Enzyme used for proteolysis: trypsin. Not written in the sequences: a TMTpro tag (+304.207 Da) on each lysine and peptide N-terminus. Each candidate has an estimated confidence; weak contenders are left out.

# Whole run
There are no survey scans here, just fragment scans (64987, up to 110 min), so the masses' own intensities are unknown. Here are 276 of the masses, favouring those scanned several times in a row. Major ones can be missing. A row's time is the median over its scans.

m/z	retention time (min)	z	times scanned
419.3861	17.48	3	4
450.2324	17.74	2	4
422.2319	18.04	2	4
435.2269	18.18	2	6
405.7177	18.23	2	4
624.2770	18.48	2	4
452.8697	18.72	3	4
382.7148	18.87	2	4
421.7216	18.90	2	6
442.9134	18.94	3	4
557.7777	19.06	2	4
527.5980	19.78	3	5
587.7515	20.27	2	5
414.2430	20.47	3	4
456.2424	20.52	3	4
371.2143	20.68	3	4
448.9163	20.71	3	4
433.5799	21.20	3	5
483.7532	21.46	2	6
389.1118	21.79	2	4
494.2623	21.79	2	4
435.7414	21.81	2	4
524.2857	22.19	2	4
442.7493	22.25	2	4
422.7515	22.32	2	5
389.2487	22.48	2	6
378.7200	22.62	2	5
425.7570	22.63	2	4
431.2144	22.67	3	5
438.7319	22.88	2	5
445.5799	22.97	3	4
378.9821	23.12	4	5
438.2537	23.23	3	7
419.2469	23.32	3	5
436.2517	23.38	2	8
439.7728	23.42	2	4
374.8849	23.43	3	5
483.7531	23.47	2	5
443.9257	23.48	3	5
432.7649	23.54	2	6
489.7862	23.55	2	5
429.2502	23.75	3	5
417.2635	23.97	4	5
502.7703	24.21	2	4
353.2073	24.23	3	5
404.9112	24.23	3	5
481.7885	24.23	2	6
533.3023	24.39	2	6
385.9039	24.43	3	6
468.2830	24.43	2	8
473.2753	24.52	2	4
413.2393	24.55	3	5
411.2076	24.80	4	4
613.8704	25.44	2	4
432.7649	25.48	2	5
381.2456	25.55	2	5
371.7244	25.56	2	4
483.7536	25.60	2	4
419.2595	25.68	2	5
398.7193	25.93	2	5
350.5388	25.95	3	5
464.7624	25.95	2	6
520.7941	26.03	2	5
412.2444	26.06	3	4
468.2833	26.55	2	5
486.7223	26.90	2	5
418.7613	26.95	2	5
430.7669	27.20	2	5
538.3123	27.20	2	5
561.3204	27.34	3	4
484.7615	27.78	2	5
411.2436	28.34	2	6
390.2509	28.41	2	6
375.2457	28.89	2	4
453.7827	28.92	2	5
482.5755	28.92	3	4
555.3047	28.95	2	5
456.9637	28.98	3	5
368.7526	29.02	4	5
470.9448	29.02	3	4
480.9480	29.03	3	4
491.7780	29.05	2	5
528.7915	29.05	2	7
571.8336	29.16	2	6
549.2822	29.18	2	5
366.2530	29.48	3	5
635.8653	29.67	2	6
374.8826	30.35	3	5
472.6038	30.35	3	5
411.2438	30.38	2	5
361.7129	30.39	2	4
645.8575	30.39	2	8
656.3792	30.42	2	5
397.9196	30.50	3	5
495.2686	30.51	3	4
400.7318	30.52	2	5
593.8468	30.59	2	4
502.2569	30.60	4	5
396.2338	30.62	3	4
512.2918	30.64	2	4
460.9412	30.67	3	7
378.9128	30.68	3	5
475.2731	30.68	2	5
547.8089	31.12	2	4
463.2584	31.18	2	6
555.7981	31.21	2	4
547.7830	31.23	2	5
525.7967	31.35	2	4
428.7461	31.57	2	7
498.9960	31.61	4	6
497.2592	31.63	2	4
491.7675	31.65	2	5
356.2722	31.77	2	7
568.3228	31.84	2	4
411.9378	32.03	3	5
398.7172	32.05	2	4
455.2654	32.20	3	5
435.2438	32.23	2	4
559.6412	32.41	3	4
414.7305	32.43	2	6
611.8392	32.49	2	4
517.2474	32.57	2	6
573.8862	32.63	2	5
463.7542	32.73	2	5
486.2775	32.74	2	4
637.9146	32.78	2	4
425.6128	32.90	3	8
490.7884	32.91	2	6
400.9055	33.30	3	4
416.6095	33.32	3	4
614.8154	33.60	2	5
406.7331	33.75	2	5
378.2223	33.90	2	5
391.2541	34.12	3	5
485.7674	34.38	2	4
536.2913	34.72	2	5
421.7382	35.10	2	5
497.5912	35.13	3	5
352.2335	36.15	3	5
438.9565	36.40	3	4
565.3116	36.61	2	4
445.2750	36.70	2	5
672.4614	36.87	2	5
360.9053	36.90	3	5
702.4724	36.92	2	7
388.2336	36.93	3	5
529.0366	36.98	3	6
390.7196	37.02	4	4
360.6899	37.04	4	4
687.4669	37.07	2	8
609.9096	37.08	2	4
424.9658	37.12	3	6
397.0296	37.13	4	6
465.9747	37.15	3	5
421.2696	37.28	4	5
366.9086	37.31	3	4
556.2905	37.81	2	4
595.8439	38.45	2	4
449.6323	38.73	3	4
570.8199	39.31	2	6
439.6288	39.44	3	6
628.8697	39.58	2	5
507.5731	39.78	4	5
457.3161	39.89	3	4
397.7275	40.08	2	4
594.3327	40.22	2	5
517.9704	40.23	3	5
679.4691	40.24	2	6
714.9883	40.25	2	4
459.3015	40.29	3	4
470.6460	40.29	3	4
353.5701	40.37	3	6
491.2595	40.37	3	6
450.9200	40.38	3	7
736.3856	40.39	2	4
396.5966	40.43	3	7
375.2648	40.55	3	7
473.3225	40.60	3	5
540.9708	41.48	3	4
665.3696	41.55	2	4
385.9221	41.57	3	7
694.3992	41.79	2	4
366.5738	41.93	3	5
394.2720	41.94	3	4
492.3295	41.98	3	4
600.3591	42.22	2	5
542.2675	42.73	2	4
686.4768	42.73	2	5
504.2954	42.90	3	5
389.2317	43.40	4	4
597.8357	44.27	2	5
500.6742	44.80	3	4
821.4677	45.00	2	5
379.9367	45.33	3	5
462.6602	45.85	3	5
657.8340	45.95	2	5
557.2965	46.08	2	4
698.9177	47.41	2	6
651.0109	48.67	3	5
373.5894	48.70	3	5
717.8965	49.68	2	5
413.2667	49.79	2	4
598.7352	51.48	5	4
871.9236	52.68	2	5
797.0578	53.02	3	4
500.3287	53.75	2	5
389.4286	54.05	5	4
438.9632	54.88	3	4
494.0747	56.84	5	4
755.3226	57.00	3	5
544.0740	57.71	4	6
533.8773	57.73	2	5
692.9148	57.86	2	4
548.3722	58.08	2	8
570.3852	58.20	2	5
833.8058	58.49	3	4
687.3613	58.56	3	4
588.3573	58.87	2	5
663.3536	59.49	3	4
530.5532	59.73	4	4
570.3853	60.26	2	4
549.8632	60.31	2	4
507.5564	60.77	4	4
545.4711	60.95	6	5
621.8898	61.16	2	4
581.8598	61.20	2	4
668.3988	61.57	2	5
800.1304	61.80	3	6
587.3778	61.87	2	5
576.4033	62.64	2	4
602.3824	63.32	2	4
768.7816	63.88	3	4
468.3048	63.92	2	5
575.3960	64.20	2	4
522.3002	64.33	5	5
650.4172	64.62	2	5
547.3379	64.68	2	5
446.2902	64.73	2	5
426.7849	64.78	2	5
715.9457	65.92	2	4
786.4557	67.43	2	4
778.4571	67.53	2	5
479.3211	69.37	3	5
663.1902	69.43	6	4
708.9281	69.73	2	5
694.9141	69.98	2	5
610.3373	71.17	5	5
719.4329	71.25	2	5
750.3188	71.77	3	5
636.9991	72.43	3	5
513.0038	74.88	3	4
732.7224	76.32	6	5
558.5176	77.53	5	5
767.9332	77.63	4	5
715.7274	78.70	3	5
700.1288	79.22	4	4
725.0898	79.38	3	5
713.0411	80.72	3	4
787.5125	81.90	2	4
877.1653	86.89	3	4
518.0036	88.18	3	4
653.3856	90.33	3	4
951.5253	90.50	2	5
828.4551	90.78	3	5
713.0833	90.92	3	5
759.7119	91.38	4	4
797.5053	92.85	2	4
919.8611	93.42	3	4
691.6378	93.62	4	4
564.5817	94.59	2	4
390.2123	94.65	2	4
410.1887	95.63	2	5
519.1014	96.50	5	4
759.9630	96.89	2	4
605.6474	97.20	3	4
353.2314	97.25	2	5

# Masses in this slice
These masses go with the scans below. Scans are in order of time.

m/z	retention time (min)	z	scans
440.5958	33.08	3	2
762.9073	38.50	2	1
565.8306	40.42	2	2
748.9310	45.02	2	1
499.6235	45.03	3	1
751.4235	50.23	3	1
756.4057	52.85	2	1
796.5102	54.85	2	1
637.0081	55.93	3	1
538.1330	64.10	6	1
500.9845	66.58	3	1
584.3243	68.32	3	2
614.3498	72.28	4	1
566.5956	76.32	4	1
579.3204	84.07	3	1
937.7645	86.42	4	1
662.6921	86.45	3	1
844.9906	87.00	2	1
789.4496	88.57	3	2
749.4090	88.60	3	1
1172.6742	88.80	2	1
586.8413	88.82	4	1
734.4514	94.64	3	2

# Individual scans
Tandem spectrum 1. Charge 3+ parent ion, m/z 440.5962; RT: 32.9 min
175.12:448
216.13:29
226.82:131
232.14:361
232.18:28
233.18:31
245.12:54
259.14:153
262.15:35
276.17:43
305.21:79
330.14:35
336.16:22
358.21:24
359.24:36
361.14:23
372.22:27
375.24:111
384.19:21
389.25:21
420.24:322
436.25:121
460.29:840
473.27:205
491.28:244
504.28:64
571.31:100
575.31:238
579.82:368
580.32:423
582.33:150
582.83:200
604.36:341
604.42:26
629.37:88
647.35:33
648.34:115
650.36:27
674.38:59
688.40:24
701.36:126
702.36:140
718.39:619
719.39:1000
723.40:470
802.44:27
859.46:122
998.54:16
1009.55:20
Fragment matches: 175.12 is y1 +R; 262.15 is y2 +S; 375.24 is y3 +L; 504.28 is y4 +E; 575.31 is y5 +A; 674.38 is y6 +V; 802.44 is y7 +Q; 859.46 is y8 +G; 473.27 is b6++; 245.12 is y2-NH3; 358.21 is y3-NH3; 629.37 is b3-NH3; 305.21 is cleaved tag
Peptide candidates:
1) RGQVAELSR | 99%

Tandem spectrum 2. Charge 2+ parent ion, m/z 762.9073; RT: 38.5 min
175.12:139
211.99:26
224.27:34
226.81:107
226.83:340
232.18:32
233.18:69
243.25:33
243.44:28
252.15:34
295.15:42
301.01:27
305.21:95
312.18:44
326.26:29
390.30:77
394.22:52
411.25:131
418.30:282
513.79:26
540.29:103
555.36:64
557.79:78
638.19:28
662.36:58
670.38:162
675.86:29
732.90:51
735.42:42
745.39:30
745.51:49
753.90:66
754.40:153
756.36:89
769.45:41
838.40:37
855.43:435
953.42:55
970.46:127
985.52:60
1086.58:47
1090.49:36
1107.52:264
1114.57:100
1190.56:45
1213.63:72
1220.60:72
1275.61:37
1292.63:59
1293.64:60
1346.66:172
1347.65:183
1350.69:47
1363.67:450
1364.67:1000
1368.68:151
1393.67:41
Fragment matches: 175.12 is y1 +R; 312.18 is y2 +H; 411.25 is y3 +V; 540.29 is y4 +E; 756.36 is y6 +SE; 855.43 is y7 +V; 970.46 is y8 +D; 1107.52 is y9 +H; 418.30 is b1 +L; 555.36 is b2 +H; 670.38 is b3 +D; 769.45 is b4 +V; 985.52 is b6 +SE; 1114.57 is b7 +E; 557.79 is b7++; 1213.63 is b8 +V; 1350.69 is b9 +H; 675.86 is b9++; 295.15 is y2-NH3; 394.22 is y3-NH3; 838.40 is y7-NH3; 953.42 is y8-NH3; 1090.49 is y9-NH3; 390.30 is a1; 753.90 is precursor-H2O++; 754.40 is precursor-NH3++; 305.21 is cleaved tag
Peptide candidates:
1) LHDVSEEVHR | 99%

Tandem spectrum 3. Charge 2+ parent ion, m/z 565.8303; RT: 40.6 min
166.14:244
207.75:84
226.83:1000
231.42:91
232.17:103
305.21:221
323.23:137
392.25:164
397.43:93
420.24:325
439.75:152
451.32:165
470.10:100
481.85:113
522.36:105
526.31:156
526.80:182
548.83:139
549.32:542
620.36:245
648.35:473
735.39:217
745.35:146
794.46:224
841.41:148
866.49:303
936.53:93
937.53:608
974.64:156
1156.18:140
Fragment matches: nothing assigned
Peptide candidates: unassigned

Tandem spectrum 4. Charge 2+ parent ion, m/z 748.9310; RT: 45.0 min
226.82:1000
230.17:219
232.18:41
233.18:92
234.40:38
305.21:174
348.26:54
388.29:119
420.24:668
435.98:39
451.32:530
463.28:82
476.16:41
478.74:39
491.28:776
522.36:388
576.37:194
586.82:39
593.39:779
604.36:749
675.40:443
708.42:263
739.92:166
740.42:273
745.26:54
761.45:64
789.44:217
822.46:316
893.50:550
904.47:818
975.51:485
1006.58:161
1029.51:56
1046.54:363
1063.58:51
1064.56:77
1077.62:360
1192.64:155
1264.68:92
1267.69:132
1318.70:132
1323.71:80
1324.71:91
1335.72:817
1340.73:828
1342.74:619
Fragment matches: 451.32 is y1 +K; 522.36 is y2 +A; 593.39 is y3 +A; 708.42 is y4 +D; 822.46 is y5 +N; 893.50 is y6 +A; 1006.58 is y7 +I; 1077.62 is y8 +A; 420.24 is b1 +D; 491.28 is b2 +A; 604.36 is b3 +I; 675.40 is b4 +A; 789.44 is b5 +N; 904.47 is b6 +D; 975.51 is b7 +A; 1046.54 is b8 +A; 463.28 is a2; 576.37 is a3; 761.45 is a5; 739.92 is precursor-H2O++; 740.42 is precursor-NH3++; 305.21 is cleaved tag
Peptide candidates:
1) DAIANDAAK | 99%

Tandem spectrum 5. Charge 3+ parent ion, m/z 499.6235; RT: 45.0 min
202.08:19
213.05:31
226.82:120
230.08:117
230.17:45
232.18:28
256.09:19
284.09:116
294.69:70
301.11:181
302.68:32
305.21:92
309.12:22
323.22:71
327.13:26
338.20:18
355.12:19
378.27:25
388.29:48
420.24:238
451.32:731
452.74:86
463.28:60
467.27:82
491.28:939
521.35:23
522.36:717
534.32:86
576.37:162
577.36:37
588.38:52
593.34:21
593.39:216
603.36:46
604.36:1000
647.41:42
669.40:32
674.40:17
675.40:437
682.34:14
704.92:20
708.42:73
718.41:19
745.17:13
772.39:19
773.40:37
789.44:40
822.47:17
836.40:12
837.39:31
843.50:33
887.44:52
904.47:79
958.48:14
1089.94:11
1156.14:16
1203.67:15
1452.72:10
Same neutral mass as scan 4, in a different charge state and at about the same time. Recurring here: scan 4's b4, b5, b6, y1, y2, y3, y4 and y5.
Fragment matches: 451.32 is y1 +K; 522.36 is y2 +A; 593.39 is y3 +A; 708.42 is y4 +D; 822.47 is y5 +N; 420.24 is b1 +D; 491.28 is b2 +A; 604.36 is b3 +I; 675.40 is b4 +A; 789.44 is b5 +N; 904.47 is b6 +D; 887.44 is b6-NH3; 958.48 is b7-NH3; 463.28 is a2; 576.37 is a3; 647.41 is a4; 202.08 is ND-CO internal; 230.08 is ND internal; 301.11 is AND internal; 305.21 is cleaved tag
Peptide candidates:
1) DAIANDAAK | 99%

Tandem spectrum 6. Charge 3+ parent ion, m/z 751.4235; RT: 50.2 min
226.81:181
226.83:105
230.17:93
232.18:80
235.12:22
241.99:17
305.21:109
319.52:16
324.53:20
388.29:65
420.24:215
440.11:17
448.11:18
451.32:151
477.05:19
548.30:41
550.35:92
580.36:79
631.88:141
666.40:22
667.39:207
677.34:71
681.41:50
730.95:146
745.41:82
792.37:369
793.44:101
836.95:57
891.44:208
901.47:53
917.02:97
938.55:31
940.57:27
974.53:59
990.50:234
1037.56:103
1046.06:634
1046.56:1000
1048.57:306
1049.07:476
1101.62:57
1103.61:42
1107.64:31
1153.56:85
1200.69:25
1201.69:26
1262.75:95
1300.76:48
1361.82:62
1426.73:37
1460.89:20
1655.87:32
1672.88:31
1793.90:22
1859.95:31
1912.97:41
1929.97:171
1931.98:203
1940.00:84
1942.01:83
Fragment matches: 451.32 is y1 +K; 580.36 is y2 +E; 667.39 is y3 +S; 550.35 is y4++ +K; 1262.75 is y5 +Y; 631.88 is y5++; 1361.82 is y6 +V; 681.41 is y6++; 1460.89 is y7 +V; 730.95 is y7++; 917.02 is y10++ +QED; 420.24 is b1 +D; 548.30 is b2 +Q; 677.34 is b3 +E; 792.37 is b4 +D; 891.44 is b5 +V; 990.50 is b6 +V; 1153.56 is b7 +Y; 793.44 is b8++ +K; 836.95 is b9++ +S; 901.47 is b10++ +E; 1655.87 is b9-NH3; 745.41 is precursor-H2O+++; 305.21 is cleaved tag
Peptide candidates:
1) DQEDVVYKSEK | 99%

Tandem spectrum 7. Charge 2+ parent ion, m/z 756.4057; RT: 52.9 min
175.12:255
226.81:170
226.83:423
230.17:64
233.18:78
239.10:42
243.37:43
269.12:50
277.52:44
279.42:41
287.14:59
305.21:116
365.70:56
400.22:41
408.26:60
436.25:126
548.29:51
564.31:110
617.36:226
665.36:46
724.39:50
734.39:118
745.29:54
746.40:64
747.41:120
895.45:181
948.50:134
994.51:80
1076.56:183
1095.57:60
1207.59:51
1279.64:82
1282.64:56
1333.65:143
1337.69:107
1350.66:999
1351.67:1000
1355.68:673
Fragment matches: 175.12 is y1 +R; 617.36 is y5; 746.40 is y6 +E; 948.50 is y8 +TT; 1076.56 is y9 +Q; 436.25 is b1 +M; 564.31 is b2 +Q; 665.36 is b3 +T; 895.45 is b5 +TE; 994.51 is b6 +V; 1095.57 is b7 +T; 1337.69 is b9 +LE; 287.14 is y2-NH3; 400.22 is y3-NH3; 408.26 is a1; 747.41 is precursor-H2O++; 305.21 is cleaved tag
Peptide candidates:
1) MQTTEVTLER | 99%

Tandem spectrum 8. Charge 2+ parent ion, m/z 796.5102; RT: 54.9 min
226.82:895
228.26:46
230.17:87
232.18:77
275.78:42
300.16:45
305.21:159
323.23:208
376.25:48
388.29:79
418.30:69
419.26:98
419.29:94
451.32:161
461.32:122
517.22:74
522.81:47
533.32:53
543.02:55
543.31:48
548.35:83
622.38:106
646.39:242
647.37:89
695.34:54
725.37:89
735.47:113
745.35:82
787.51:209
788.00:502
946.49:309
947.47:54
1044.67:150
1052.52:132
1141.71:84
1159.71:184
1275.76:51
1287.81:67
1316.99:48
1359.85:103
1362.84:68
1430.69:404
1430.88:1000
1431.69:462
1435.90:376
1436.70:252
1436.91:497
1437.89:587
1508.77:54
Fragment matches: 451.32 is y1 +K; 622.38 is y3 +GN; 735.47 is y4 +L; 1044.67 is y7 +PLV; 461.32 is b1 +R; 548.35 is b2 +S; 1141.71 is b8; 787.51 is precursor-H2O++; 788.00 is precursor-NH3++; 305.21 is cleaved tag
Peptide candidates:
1) RSPLVLGNK | 95%

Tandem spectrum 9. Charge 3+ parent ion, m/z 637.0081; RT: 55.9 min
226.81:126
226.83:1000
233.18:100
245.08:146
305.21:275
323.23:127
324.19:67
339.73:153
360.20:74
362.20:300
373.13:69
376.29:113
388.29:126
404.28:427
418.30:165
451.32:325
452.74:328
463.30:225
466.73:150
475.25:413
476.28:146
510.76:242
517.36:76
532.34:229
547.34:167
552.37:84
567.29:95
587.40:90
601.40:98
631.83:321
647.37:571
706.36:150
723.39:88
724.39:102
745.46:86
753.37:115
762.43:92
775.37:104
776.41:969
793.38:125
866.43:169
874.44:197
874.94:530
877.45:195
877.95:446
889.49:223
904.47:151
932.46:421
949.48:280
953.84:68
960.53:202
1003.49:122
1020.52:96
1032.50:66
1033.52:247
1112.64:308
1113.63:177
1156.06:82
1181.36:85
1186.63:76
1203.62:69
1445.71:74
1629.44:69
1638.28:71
Fragment matches: 723.39 is y6; 362.20 is y6++; 949.48 is y8 +PE; 475.25 is y8++; 1020.52 is y9 +A; 510.76 is y9++; 631.83 is y11++ +EL; 753.37 is y13++ +QD; 404.28 is b1 +V; 532.34 is b2 +Q; 647.37 is b3 +D; 776.41 is b4 +E; 889.49 is b5 +L; 960.53 is b6 +A; 1186.63 is b8 +PE; 706.36 is y6-NH3; 932.46 is y8-NH3; 466.73 is y8-NH3++; 1003.49 is y9-NH3; 376.29 is a1; 245.08 is DE internal; 373.13 is QDE internal; 305.21 is cleaved tag
Peptide candidates:
1) VQDELAPEGFSTRR | 99%

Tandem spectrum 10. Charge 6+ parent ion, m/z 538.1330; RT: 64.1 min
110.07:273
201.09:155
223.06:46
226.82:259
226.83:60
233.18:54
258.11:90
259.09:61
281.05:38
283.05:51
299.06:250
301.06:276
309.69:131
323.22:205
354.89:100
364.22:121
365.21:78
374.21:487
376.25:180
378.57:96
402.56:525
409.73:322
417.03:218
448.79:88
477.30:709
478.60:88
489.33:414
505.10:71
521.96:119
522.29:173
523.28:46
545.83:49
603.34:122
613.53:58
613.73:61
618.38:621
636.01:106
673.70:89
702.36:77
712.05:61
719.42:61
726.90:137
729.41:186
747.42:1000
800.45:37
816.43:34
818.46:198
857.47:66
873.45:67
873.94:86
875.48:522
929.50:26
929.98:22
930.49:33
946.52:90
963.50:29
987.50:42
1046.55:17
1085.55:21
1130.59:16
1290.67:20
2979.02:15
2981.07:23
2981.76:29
Fragment matches: nothing assigned
Peptide candidates: unidentified

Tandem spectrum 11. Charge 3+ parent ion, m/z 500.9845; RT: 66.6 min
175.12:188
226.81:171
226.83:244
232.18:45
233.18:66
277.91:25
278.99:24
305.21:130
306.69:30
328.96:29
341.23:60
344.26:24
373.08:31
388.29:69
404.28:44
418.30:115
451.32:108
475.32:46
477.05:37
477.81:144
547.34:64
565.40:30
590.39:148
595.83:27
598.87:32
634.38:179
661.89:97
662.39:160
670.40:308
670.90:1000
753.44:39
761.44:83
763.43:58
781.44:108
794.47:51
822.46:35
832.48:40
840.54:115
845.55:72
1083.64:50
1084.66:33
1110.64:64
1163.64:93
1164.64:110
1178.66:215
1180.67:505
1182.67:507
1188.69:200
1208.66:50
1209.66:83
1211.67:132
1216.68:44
Fragment matches: 175.12 is y1 +R; 477.81 is y5++; 1083.64 is y6 +E; 418.30 is b1 +L; 547.34 is b2 +E; 634.38 is b3 +S; 781.44 is b4 +F; 590.39 is y2-NH3; 763.43 is b4-H2O; 753.44 is a4; 305.21 is cleaved tag
Peptide candidates:
1) LESFIKR | 75%
2) something unlisted | 25%

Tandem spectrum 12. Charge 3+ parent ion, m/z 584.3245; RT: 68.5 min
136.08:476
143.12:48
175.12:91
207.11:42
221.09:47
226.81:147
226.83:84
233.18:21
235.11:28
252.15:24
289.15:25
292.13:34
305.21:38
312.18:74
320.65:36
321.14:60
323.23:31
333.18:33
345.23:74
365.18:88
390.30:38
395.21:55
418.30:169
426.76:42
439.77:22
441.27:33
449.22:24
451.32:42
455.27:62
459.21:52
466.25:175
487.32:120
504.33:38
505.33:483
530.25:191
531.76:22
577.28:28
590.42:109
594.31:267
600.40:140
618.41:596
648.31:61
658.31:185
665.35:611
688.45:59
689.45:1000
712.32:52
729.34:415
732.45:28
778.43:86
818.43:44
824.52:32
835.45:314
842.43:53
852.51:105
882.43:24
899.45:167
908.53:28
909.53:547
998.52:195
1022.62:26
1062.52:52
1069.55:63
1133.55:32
Fragment matches: 175.12 is y1 +R; 312.18 is y2 +H; 459.21 is y3 +M[+15.9949]; 530.25 is y4 +A; 658.31 is y5 +Q; 729.34 is y6 +A; 365.18 is y6++; 842.43 is y7 +I; 899.45 is y8 +G; 1062.52 is y9 +Y; 531.76 is y9++; 1133.55 is y10 +A; 418.30 is b1 +L; 505.33 is b2 +S; 618.41 is b3 +I; 689.45 is b4 +A; 852.51 is b5 +Y; 909.53 is b6 +G; 1022.62 is b7 +I; 395.21 is y3-CH4SO; 466.25 is y4-CH4SO; 594.31 is y5-CH4SO; 321.14 is y5-NH3++; 665.35 is y6-CH4SO; 712.32 is y6-NH3; 333.18 is y6-CH4SO++; 778.43 is y7-CH4SO; 835.45 is y8-CH4SO; 882.43 is y8-NH3; 998.52 is y9-CH4SO; 1069.55 is y10-CH4SO; 487.32 is b2-H2O; 600.40 is b3-H2O; 390.30 is a1; 590.42 is a3; 824.52 is a5; 207.11 is AY-CO internal; 221.09 is YG internal; 235.11 is AY internal; 292.13 is AYG internal; 136.08 is Y immonium; 305.21 is cleaved tag
Peptide candidates:
1) LSIAYGIAQAM[+15.9949]HR | 99%

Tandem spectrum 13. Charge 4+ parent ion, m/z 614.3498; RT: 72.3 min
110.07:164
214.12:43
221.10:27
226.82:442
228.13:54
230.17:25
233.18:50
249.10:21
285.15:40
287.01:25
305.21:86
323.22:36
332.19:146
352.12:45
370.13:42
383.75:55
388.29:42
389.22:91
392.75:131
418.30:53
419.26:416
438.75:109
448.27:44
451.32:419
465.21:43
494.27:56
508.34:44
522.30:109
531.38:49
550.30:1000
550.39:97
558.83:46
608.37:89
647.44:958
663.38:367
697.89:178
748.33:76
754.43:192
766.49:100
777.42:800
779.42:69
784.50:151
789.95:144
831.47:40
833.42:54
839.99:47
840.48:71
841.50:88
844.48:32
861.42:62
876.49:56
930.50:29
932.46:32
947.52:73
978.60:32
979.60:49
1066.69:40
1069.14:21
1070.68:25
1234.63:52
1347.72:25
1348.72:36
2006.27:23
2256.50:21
Fragment matches: 451.32 is y1 +K; 550.39 is y2 +V; 647.44 is y3 +P; 784.50 is y4 +H; 392.75 is y4++; 448.27 is y5++ +Q[-17.0265]; 697.89 is y10++; 754.43 is y11++ +L; 789.95 is y12++ +A; 419.26 is b1 +N; 550.30 is b2 +M; 663.38 is b3 +I; 777.42 is b4 +N; 876.49 is b5 +V; 947.52 is b6 +A; 766.49 is y4-H2O; 930.50 is b6-NH3; 522.30 is a2; 214.12 is NV internal; 221.10 is Q[-17.0265]H-CO internal; 228.13 is IN internal; 249.10 is Q[-17.0265]H internal; 285.15 is NVA internal; 110.07 is H immonium; 305.21 is cleaved tag
Peptide candidates:
1) NMINVALNNGTLQ[-17.0265]HPVK | 55%
2) NMINVALN[-17.0265]NGTLQHPVK | 10%
3) NMINVALNN[-17.0265]GTLQHPVK | 10%
4) something unlisted | 25%

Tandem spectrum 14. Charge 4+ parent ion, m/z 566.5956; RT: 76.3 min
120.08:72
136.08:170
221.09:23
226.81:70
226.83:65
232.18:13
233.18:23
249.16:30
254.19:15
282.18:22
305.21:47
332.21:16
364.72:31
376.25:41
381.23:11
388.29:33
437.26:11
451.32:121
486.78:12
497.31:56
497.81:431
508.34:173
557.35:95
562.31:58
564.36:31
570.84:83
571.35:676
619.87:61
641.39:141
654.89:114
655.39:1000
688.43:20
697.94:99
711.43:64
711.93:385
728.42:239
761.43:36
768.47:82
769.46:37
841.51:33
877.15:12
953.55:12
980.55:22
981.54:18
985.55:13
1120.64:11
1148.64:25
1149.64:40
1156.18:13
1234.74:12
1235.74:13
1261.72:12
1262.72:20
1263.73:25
Fragment matches: 451.32 is y1 +K; 508.34 is y2 +G; 728.42 is y4 +YG; 364.72 is y4++; 841.51 is y5 +I; 376.25 is b1 +A; 562.31 is b3 +AN[+0.9840]; 497.81 is b4++ +K; 571.35 is b5++ +F; 619.87 is b6++ +P; 655.39 is b7++ +A; 711.93 is b8++ +I; 768.47 is b9++ +I; 221.09 is YG internal; 282.18 is PAI internal; 120.08 is F immonium; 136.08 is Y immonium; 305.21 is cleaved tag
Peptide candidates:
1) AAN[+0.9840]KFPAIIYGGK | 95%

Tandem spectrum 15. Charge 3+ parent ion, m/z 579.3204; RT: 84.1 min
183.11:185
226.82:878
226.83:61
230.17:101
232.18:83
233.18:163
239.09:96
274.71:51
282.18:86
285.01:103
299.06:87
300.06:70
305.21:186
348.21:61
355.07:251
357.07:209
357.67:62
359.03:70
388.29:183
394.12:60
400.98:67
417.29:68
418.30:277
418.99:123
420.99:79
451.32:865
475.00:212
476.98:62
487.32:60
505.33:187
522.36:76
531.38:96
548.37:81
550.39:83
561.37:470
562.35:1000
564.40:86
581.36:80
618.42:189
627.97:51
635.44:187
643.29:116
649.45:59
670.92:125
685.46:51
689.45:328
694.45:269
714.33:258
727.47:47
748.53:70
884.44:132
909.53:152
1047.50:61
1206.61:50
Relative to scan 12, this peptide measures about 15.01 Da lighter. The peaks in common include scan 12's b1, b2, b3, b4 and b6. Shifted by that mass, divided by the ion's charge: scan 12's y5 to 643.29, y6 to 714.33, y6++ to 357.67, y8 to 884.44, y9 to 1047.50.
Fragment matches: 643.29 is y5; 714.33 is y6 +A; 357.67 is y6++; 884.44 is y8 +GI; 1047.50 is y9 +Y; 418.30 is b1 +L; 505.33 is b2 +S; 618.42 is b3 +I; 689.45 is b4 +A; 909.53 is b6 +YG; 487.32 is b2-H2O; 305.21 is cleaved tag
Peptide candidates:
1) LSIAYGIAQ[+0.9840]AMHR | 90%

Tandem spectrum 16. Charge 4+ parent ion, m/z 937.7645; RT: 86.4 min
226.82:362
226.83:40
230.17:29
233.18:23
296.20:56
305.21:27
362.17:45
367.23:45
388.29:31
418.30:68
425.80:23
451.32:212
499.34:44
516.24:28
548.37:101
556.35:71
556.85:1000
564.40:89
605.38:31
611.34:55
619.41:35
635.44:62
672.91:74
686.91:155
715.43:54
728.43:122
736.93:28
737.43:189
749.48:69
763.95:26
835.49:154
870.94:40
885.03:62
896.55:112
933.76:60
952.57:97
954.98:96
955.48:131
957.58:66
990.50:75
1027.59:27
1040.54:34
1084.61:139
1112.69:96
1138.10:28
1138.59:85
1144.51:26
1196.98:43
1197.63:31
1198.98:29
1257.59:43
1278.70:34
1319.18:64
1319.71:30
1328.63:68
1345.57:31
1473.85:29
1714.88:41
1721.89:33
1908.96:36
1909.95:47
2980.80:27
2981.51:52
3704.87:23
Fragment matches: 451.32 is y1 +K; 564.40 is y2 +I; 635.44 is y3 +A; 749.48 is y4 +N; 896.55 is y5 +F; 1027.59 is y6 +M; 1084.61 is y7 +G; 611.34 is y8++ +H; 1278.70 is y9 +G; 870.94 is y13++; 1908.96 is y15 +PA; 954.98 is y15++; 990.50 is y16++ +A; 1138.10 is y19++ +PVV; 418.30 is b1 +L; 425.80 is b2++ +K; 499.34 is b3++ +F; 1112.69 is b4 +D; 556.85 is b4++; 605.38 is b5++ +P; 686.91 is b6++ +Y; 1473.85 is b7 +T; 737.43 is b7++; 835.49 is b9++ +PV; 885.03 is b10++ +V; 728.43 is b7-H2O++; 296.20 is PVV internal; 362.17 is PYT internal; 367.23 is PVVA internal; 516.24 is PAFAE internal; 305.21 is cleaved tag; 955.48 is y15++ 13C; 1909.95 is y15 13C
Peptide candidates:
1) LKFDPYTPVVAPAFAEDGHGMFNAIK | 99%

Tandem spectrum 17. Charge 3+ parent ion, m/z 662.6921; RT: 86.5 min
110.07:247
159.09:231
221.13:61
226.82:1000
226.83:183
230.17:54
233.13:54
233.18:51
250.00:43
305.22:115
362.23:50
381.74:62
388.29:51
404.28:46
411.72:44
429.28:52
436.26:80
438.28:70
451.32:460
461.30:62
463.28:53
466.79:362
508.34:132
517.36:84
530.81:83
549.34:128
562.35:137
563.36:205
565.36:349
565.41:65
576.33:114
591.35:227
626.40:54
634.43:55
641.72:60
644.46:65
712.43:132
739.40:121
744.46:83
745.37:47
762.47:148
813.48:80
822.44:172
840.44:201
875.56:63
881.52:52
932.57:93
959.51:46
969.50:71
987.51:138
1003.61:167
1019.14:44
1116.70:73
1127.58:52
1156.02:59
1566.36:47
Fragment matches: 451.32 is y1 +K; 508.34 is y2 +G; 565.36 is y3 +G; 712.43 is y4 +F; 813.48 is y5 +T; 362.23 is b1 +G; 461.30 is b2 +V; 576.33 is b3 +D; 739.40 is b4 +Y; 840.44 is b5 +T; 987.51 is b6 +F; 822.44 is b5-H2O; 969.50 is b6-H2O; 159.09 is W immonium; 305.22 is cleaved tag
Peptide candidates:
1) GVDYTFWTFGGK | 99%

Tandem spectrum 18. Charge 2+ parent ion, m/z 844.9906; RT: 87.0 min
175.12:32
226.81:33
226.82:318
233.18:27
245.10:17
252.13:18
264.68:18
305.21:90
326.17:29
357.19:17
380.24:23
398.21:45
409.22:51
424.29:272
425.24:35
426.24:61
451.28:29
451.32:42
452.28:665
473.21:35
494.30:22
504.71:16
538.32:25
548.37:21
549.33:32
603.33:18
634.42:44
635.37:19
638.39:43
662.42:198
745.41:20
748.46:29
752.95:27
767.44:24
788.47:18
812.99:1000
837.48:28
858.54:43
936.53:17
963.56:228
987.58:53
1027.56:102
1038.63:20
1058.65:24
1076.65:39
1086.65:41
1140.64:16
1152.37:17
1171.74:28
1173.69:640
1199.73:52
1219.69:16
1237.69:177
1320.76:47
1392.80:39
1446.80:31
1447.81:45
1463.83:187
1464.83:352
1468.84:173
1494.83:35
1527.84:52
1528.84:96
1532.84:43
Fragment matches: 175.12 is y1 +R; 603.33 is y5; 1027.56 is y9; 1140.64 is y10 +L; 1237.69 is y11 +P; 452.28 is b1 +F; 549.33 is b2 +P; 662.42 is b3 +L; 858.54 is b5 +PV; 987.58 is b6 +E; 1086.65 is b7 +V; 1199.73 is b8 +I; 426.24 is y4-CH4SO; 473.21 is y4-NH3; 638.39 is y6-CH4SO; 767.44 is y7-CH4SO; 963.56 is y9-CH4SO; 1076.65 is y10-CH4SO; 1173.69 is y11-CH4SO; 1219.69 is y11-H2O; 424.29 is a1; 634.42 is a3; 1058.65 is a7; 1171.74 is a8; 812.99 is precursor-CH4SO++; 326.17 is PVE internal; 425.24 is PVEV internal; 538.32 is PVEVI internal; 635.37 is PLPVEV internal; 305.21 is cleaved tag
Peptide candidates:
1) FPLPVEVIPM[+15.9949]AR | 99%

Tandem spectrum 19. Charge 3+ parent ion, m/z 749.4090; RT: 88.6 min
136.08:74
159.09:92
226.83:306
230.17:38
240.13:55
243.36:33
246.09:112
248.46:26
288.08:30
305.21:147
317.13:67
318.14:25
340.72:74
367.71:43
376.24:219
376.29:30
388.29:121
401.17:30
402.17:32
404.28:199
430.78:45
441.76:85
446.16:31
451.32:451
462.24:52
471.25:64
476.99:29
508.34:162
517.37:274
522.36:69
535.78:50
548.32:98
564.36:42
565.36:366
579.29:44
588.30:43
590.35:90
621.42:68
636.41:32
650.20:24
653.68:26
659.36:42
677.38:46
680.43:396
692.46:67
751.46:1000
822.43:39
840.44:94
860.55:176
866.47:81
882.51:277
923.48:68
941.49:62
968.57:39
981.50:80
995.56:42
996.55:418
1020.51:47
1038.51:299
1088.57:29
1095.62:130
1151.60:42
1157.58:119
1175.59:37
Fragment matches: 451.32 is y1 +K; 565.36 is y2 +N; 866.47 is y4 +DW; 981.50 is y5 +N[+0.9840]; 1038.51 is y6 +G; 1151.60 is y7 +L; 404.28 is b1 +V; 517.37 is b2 +L; 680.43 is b3 +Y; 751.46 is b4 +A; 882.51 is b5 +M; 996.55 is b6 +N; 1095.62 is b7 +V; 367.71 is y3-NH3++; 1020.51 is y6-H2O; 376.29 is a1; 246.09 is MN internal; 288.08 is GN[+0.9840]D internal; 317.13 is AMN internal; 401.17 is LGN[+0.9840]D internal; 136.08 is Y immonium; 159.09 is W immonium; 305.21 is cleaved tag
Peptide candidates:
1) VLYAMNVLGN[+0.9840]DWNK | 99%

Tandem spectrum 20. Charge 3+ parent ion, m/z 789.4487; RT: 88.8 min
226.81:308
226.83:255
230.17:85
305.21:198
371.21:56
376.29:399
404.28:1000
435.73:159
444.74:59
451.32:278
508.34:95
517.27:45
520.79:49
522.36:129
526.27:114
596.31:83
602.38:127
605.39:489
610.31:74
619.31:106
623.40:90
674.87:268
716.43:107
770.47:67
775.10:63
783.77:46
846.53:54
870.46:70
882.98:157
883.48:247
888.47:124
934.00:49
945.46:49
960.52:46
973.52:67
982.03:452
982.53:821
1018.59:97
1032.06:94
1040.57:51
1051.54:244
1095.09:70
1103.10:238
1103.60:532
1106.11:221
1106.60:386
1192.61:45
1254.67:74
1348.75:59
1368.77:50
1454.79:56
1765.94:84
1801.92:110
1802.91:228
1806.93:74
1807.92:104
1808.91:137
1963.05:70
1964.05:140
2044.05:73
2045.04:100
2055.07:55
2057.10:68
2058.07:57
Fragment matches: 451.32 is y1 +K; 522.36 is y2 +A; 623.40 is y3 +T; 770.47 is y4 +F; 1018.59 is y6 +FT; 1254.67 is y8 +VD[+21.9819]; 1454.79 is y10 +SL; 882.98 is y13++ +PNV; 1963.05 is y15 +PT; 982.03 is y15++; 404.28 is b1 +V; 602.38 is b3 +PT; 1348.75 is b10; 605.39 is y3-H2O; 973.52 is y15-NH3++; 376.29 is a1; 783.77 is precursor-NH3+++; 596.31 is PTPNVS internal; 305.21 is cleaved tag; 883.48 is y13++ 13C; 982.53 is y15++ 13C; 1964.05 is y15 13C
Peptide candidates:
1) VPTPNVSLVDFTFTAK plus a sodium ion in place of a proton (+21.982 Da), site not determined | 90%

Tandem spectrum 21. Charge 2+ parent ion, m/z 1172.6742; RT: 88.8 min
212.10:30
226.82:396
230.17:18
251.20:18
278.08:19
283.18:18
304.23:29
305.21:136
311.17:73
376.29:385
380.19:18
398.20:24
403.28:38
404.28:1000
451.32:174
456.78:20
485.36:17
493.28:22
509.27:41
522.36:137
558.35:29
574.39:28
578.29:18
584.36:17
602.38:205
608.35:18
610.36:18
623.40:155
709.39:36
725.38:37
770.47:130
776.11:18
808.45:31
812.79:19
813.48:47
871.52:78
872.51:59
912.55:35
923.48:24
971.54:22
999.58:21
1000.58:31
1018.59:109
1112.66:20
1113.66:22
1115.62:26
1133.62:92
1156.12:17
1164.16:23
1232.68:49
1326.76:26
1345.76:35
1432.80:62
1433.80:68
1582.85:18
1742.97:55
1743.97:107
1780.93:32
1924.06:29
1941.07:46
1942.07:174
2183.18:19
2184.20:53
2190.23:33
Against scan 20, this peptide measures about 21.99 Da lighter. Shared peaks include that scan's b1, b3, y1, y2, y3, y4 and y6. Moved by the same mass: scan 20's b10 to 1326.76, y8 to 1232.68, y10 to 1432.80, y15 to 1941.07.
Fragment matches: 451.32 is y1 +K; 522.36 is y2 +A; 623.40 is y3 +T; 770.47 is y4 +F; 871.52 is y5 +T; 1018.59 is y6 +F; 1133.62 is y7 +D; 1232.68 is y8 +V; 1345.76 is y9 +L; 1432.80 is y10 +S; 1742.97 is y13 +PNV; 1941.07 is y15 +PT; 404.28 is b1 +V; 602.38 is b3 +PT; 813.48 is b5 +PN; 912.55 is b6 +V; 999.58 is b7 +S; 1112.66 is b8 +L; 1326.76 is b10 +VD; 1000.58 is y6-H2O; 1924.06 is y15-NH3; 376.29 is a1; 574.39 is a3; 1164.16 is precursor-NH3++; 212.10 is PN internal; 311.17 is PNV internal; 398.20 is PNVS internal; 509.27 is PTPNV internal; 610.36 is PNVSLV internal; 305.21 is cleaved tag; 1113.66 is b8 13C; 1433.80 is y10 13C; 1743.97 is y13 13C
Peptide candidates:
1) VPTPNVSLVDFTFTAK | 99%

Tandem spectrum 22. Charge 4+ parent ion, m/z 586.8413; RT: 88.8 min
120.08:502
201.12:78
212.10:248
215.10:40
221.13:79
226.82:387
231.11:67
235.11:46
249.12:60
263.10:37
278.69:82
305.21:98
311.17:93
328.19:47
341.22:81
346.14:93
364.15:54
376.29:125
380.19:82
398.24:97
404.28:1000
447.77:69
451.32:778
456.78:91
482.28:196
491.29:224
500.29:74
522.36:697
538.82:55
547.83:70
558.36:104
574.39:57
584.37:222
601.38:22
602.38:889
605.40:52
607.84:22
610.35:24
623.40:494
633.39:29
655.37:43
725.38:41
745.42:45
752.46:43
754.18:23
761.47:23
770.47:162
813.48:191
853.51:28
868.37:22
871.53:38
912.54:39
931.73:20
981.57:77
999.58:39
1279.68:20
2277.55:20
The same neutral mass as scan 21, in a different charge state and at about the same time. Shared peaks include scan 21's b5, b6, b7, y1, y2, y3, y4 and y5.
Fragment matches: 451.32 is y1 +K; 522.36 is y2 +A; 623.40 is y3 +T; 770.47 is y4 +F; 871.53 is y5 +T; 404.28 is b1 +V; 602.38 is b3 +PT; 813.48 is b5 +PN; 912.54 is b6 +V; 999.58 is b7 +S; 605.40 is y3-H2O; 752.46 is y4-H2O; 853.51 is y5-H2O; 607.84 is y8-H2O++; 584.37 is b3-H2O; 981.57 is b7-H2O; 376.29 is a1; 574.39 is a3; 201.12 is SL internal; 212.10 is PN internal; 215.10 is VD internal; 221.13 is FT-CO internal; 231.11 is FT-H2O internal; 235.11 is DF-CO internal; 249.12 is FT internal; 263.10 is DF internal; 311.17 is PNV internal; 328.19 is LVD internal; 346.14 is DFT-H2O internal; 364.15 is DFT internal; 610.35 is PNVSLV internal; 120.08 is F immonium; 305.21 is cleaved tag
Peptide candidates:
1) VPTPNVSLVDFTFTAK | 99%

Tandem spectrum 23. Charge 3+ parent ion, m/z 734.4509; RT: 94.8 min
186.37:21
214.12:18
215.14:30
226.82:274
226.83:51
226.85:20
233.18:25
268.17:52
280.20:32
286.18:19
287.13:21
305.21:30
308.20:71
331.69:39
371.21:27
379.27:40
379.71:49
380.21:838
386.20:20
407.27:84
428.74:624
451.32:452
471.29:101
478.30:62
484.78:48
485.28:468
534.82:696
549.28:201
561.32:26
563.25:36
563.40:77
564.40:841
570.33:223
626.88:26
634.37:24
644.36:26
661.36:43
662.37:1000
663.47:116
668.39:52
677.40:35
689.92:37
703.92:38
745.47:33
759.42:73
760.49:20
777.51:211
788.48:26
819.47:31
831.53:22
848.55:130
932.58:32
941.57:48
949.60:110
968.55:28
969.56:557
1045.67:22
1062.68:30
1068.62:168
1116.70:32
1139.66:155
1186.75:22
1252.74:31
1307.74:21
Fragment matches: 451.32 is y1 +K; 564.40 is y2 +L; 663.47 is y3 +V; 777.51 is y4 +N; 848.55 is y5 +A; 949.60 is y6 +T; 1062.68 is y7 +L; 549.28 is b2 +ED; 662.37 is b3 +L; 759.42 is b4 +P; 969.56 is b6 +PL; 1068.62 is b7 +V; 1139.66 is b8 +A; 1252.74 is b9 +L; 760.49 is y4-NH3; 831.53 is y5-NH3; 932.58 is y6-NH3; 644.36 is b3-H2O; 634.37 is a3; 214.12 is NV internal; 215.14 is LT internal; 268.17 is ALT-H2O internal; 286.18 is ALT internal; 287.13 is TAN internal; 308.20 is LPP internal; 386.20 is TANV internal; 407.27 is PPLV internal; 478.30 is PPLVA internal; 305.21 is cleaved tag
Peptide candidates:
1) EDLPPLVALTANVLK | 99%

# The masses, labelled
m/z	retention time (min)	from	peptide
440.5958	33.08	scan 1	RGQVAELSR
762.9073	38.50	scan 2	LHDVSEEVHR
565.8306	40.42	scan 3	no label
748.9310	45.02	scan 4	DAIANDAAK
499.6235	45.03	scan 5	DAIANDAAK
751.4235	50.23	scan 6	DQEDVVYKSEK
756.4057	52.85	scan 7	MQTTEVTLER
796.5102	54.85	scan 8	RSPLVLGNK
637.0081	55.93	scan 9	VQDELAPEGFSTRR
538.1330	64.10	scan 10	no label
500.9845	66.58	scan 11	LESFIKR (uncertain)
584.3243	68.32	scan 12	LSIAYGIAQAM[+15.9949]HR
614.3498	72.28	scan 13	NMINVALNNGTLQ[-17.0265]HPVK (uncertain)
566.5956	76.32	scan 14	AAN[+0.9840]KFPAIIYGGK
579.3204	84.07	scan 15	LSIAYGIAQ[+0.9840]AMHR
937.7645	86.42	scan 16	LKFDPYTPVVAPAFAEDGHGMFNAIK
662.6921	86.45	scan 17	GVDYTFWTFGGK
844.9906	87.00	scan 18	FPLPVEVIPM[+15.9949]AR
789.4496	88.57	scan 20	VPTPNVSLVDFTFTAK + a sodium ion in place of a proton (+21.982 Da) (site open)
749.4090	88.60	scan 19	VLYAMNVLGN[+0.9840]DWNK
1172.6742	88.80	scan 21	VPTPNVSLVDFTFTAK
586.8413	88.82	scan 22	VPTPNVSLVDFTFTAK
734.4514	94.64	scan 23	EDLPPLVALTANVLK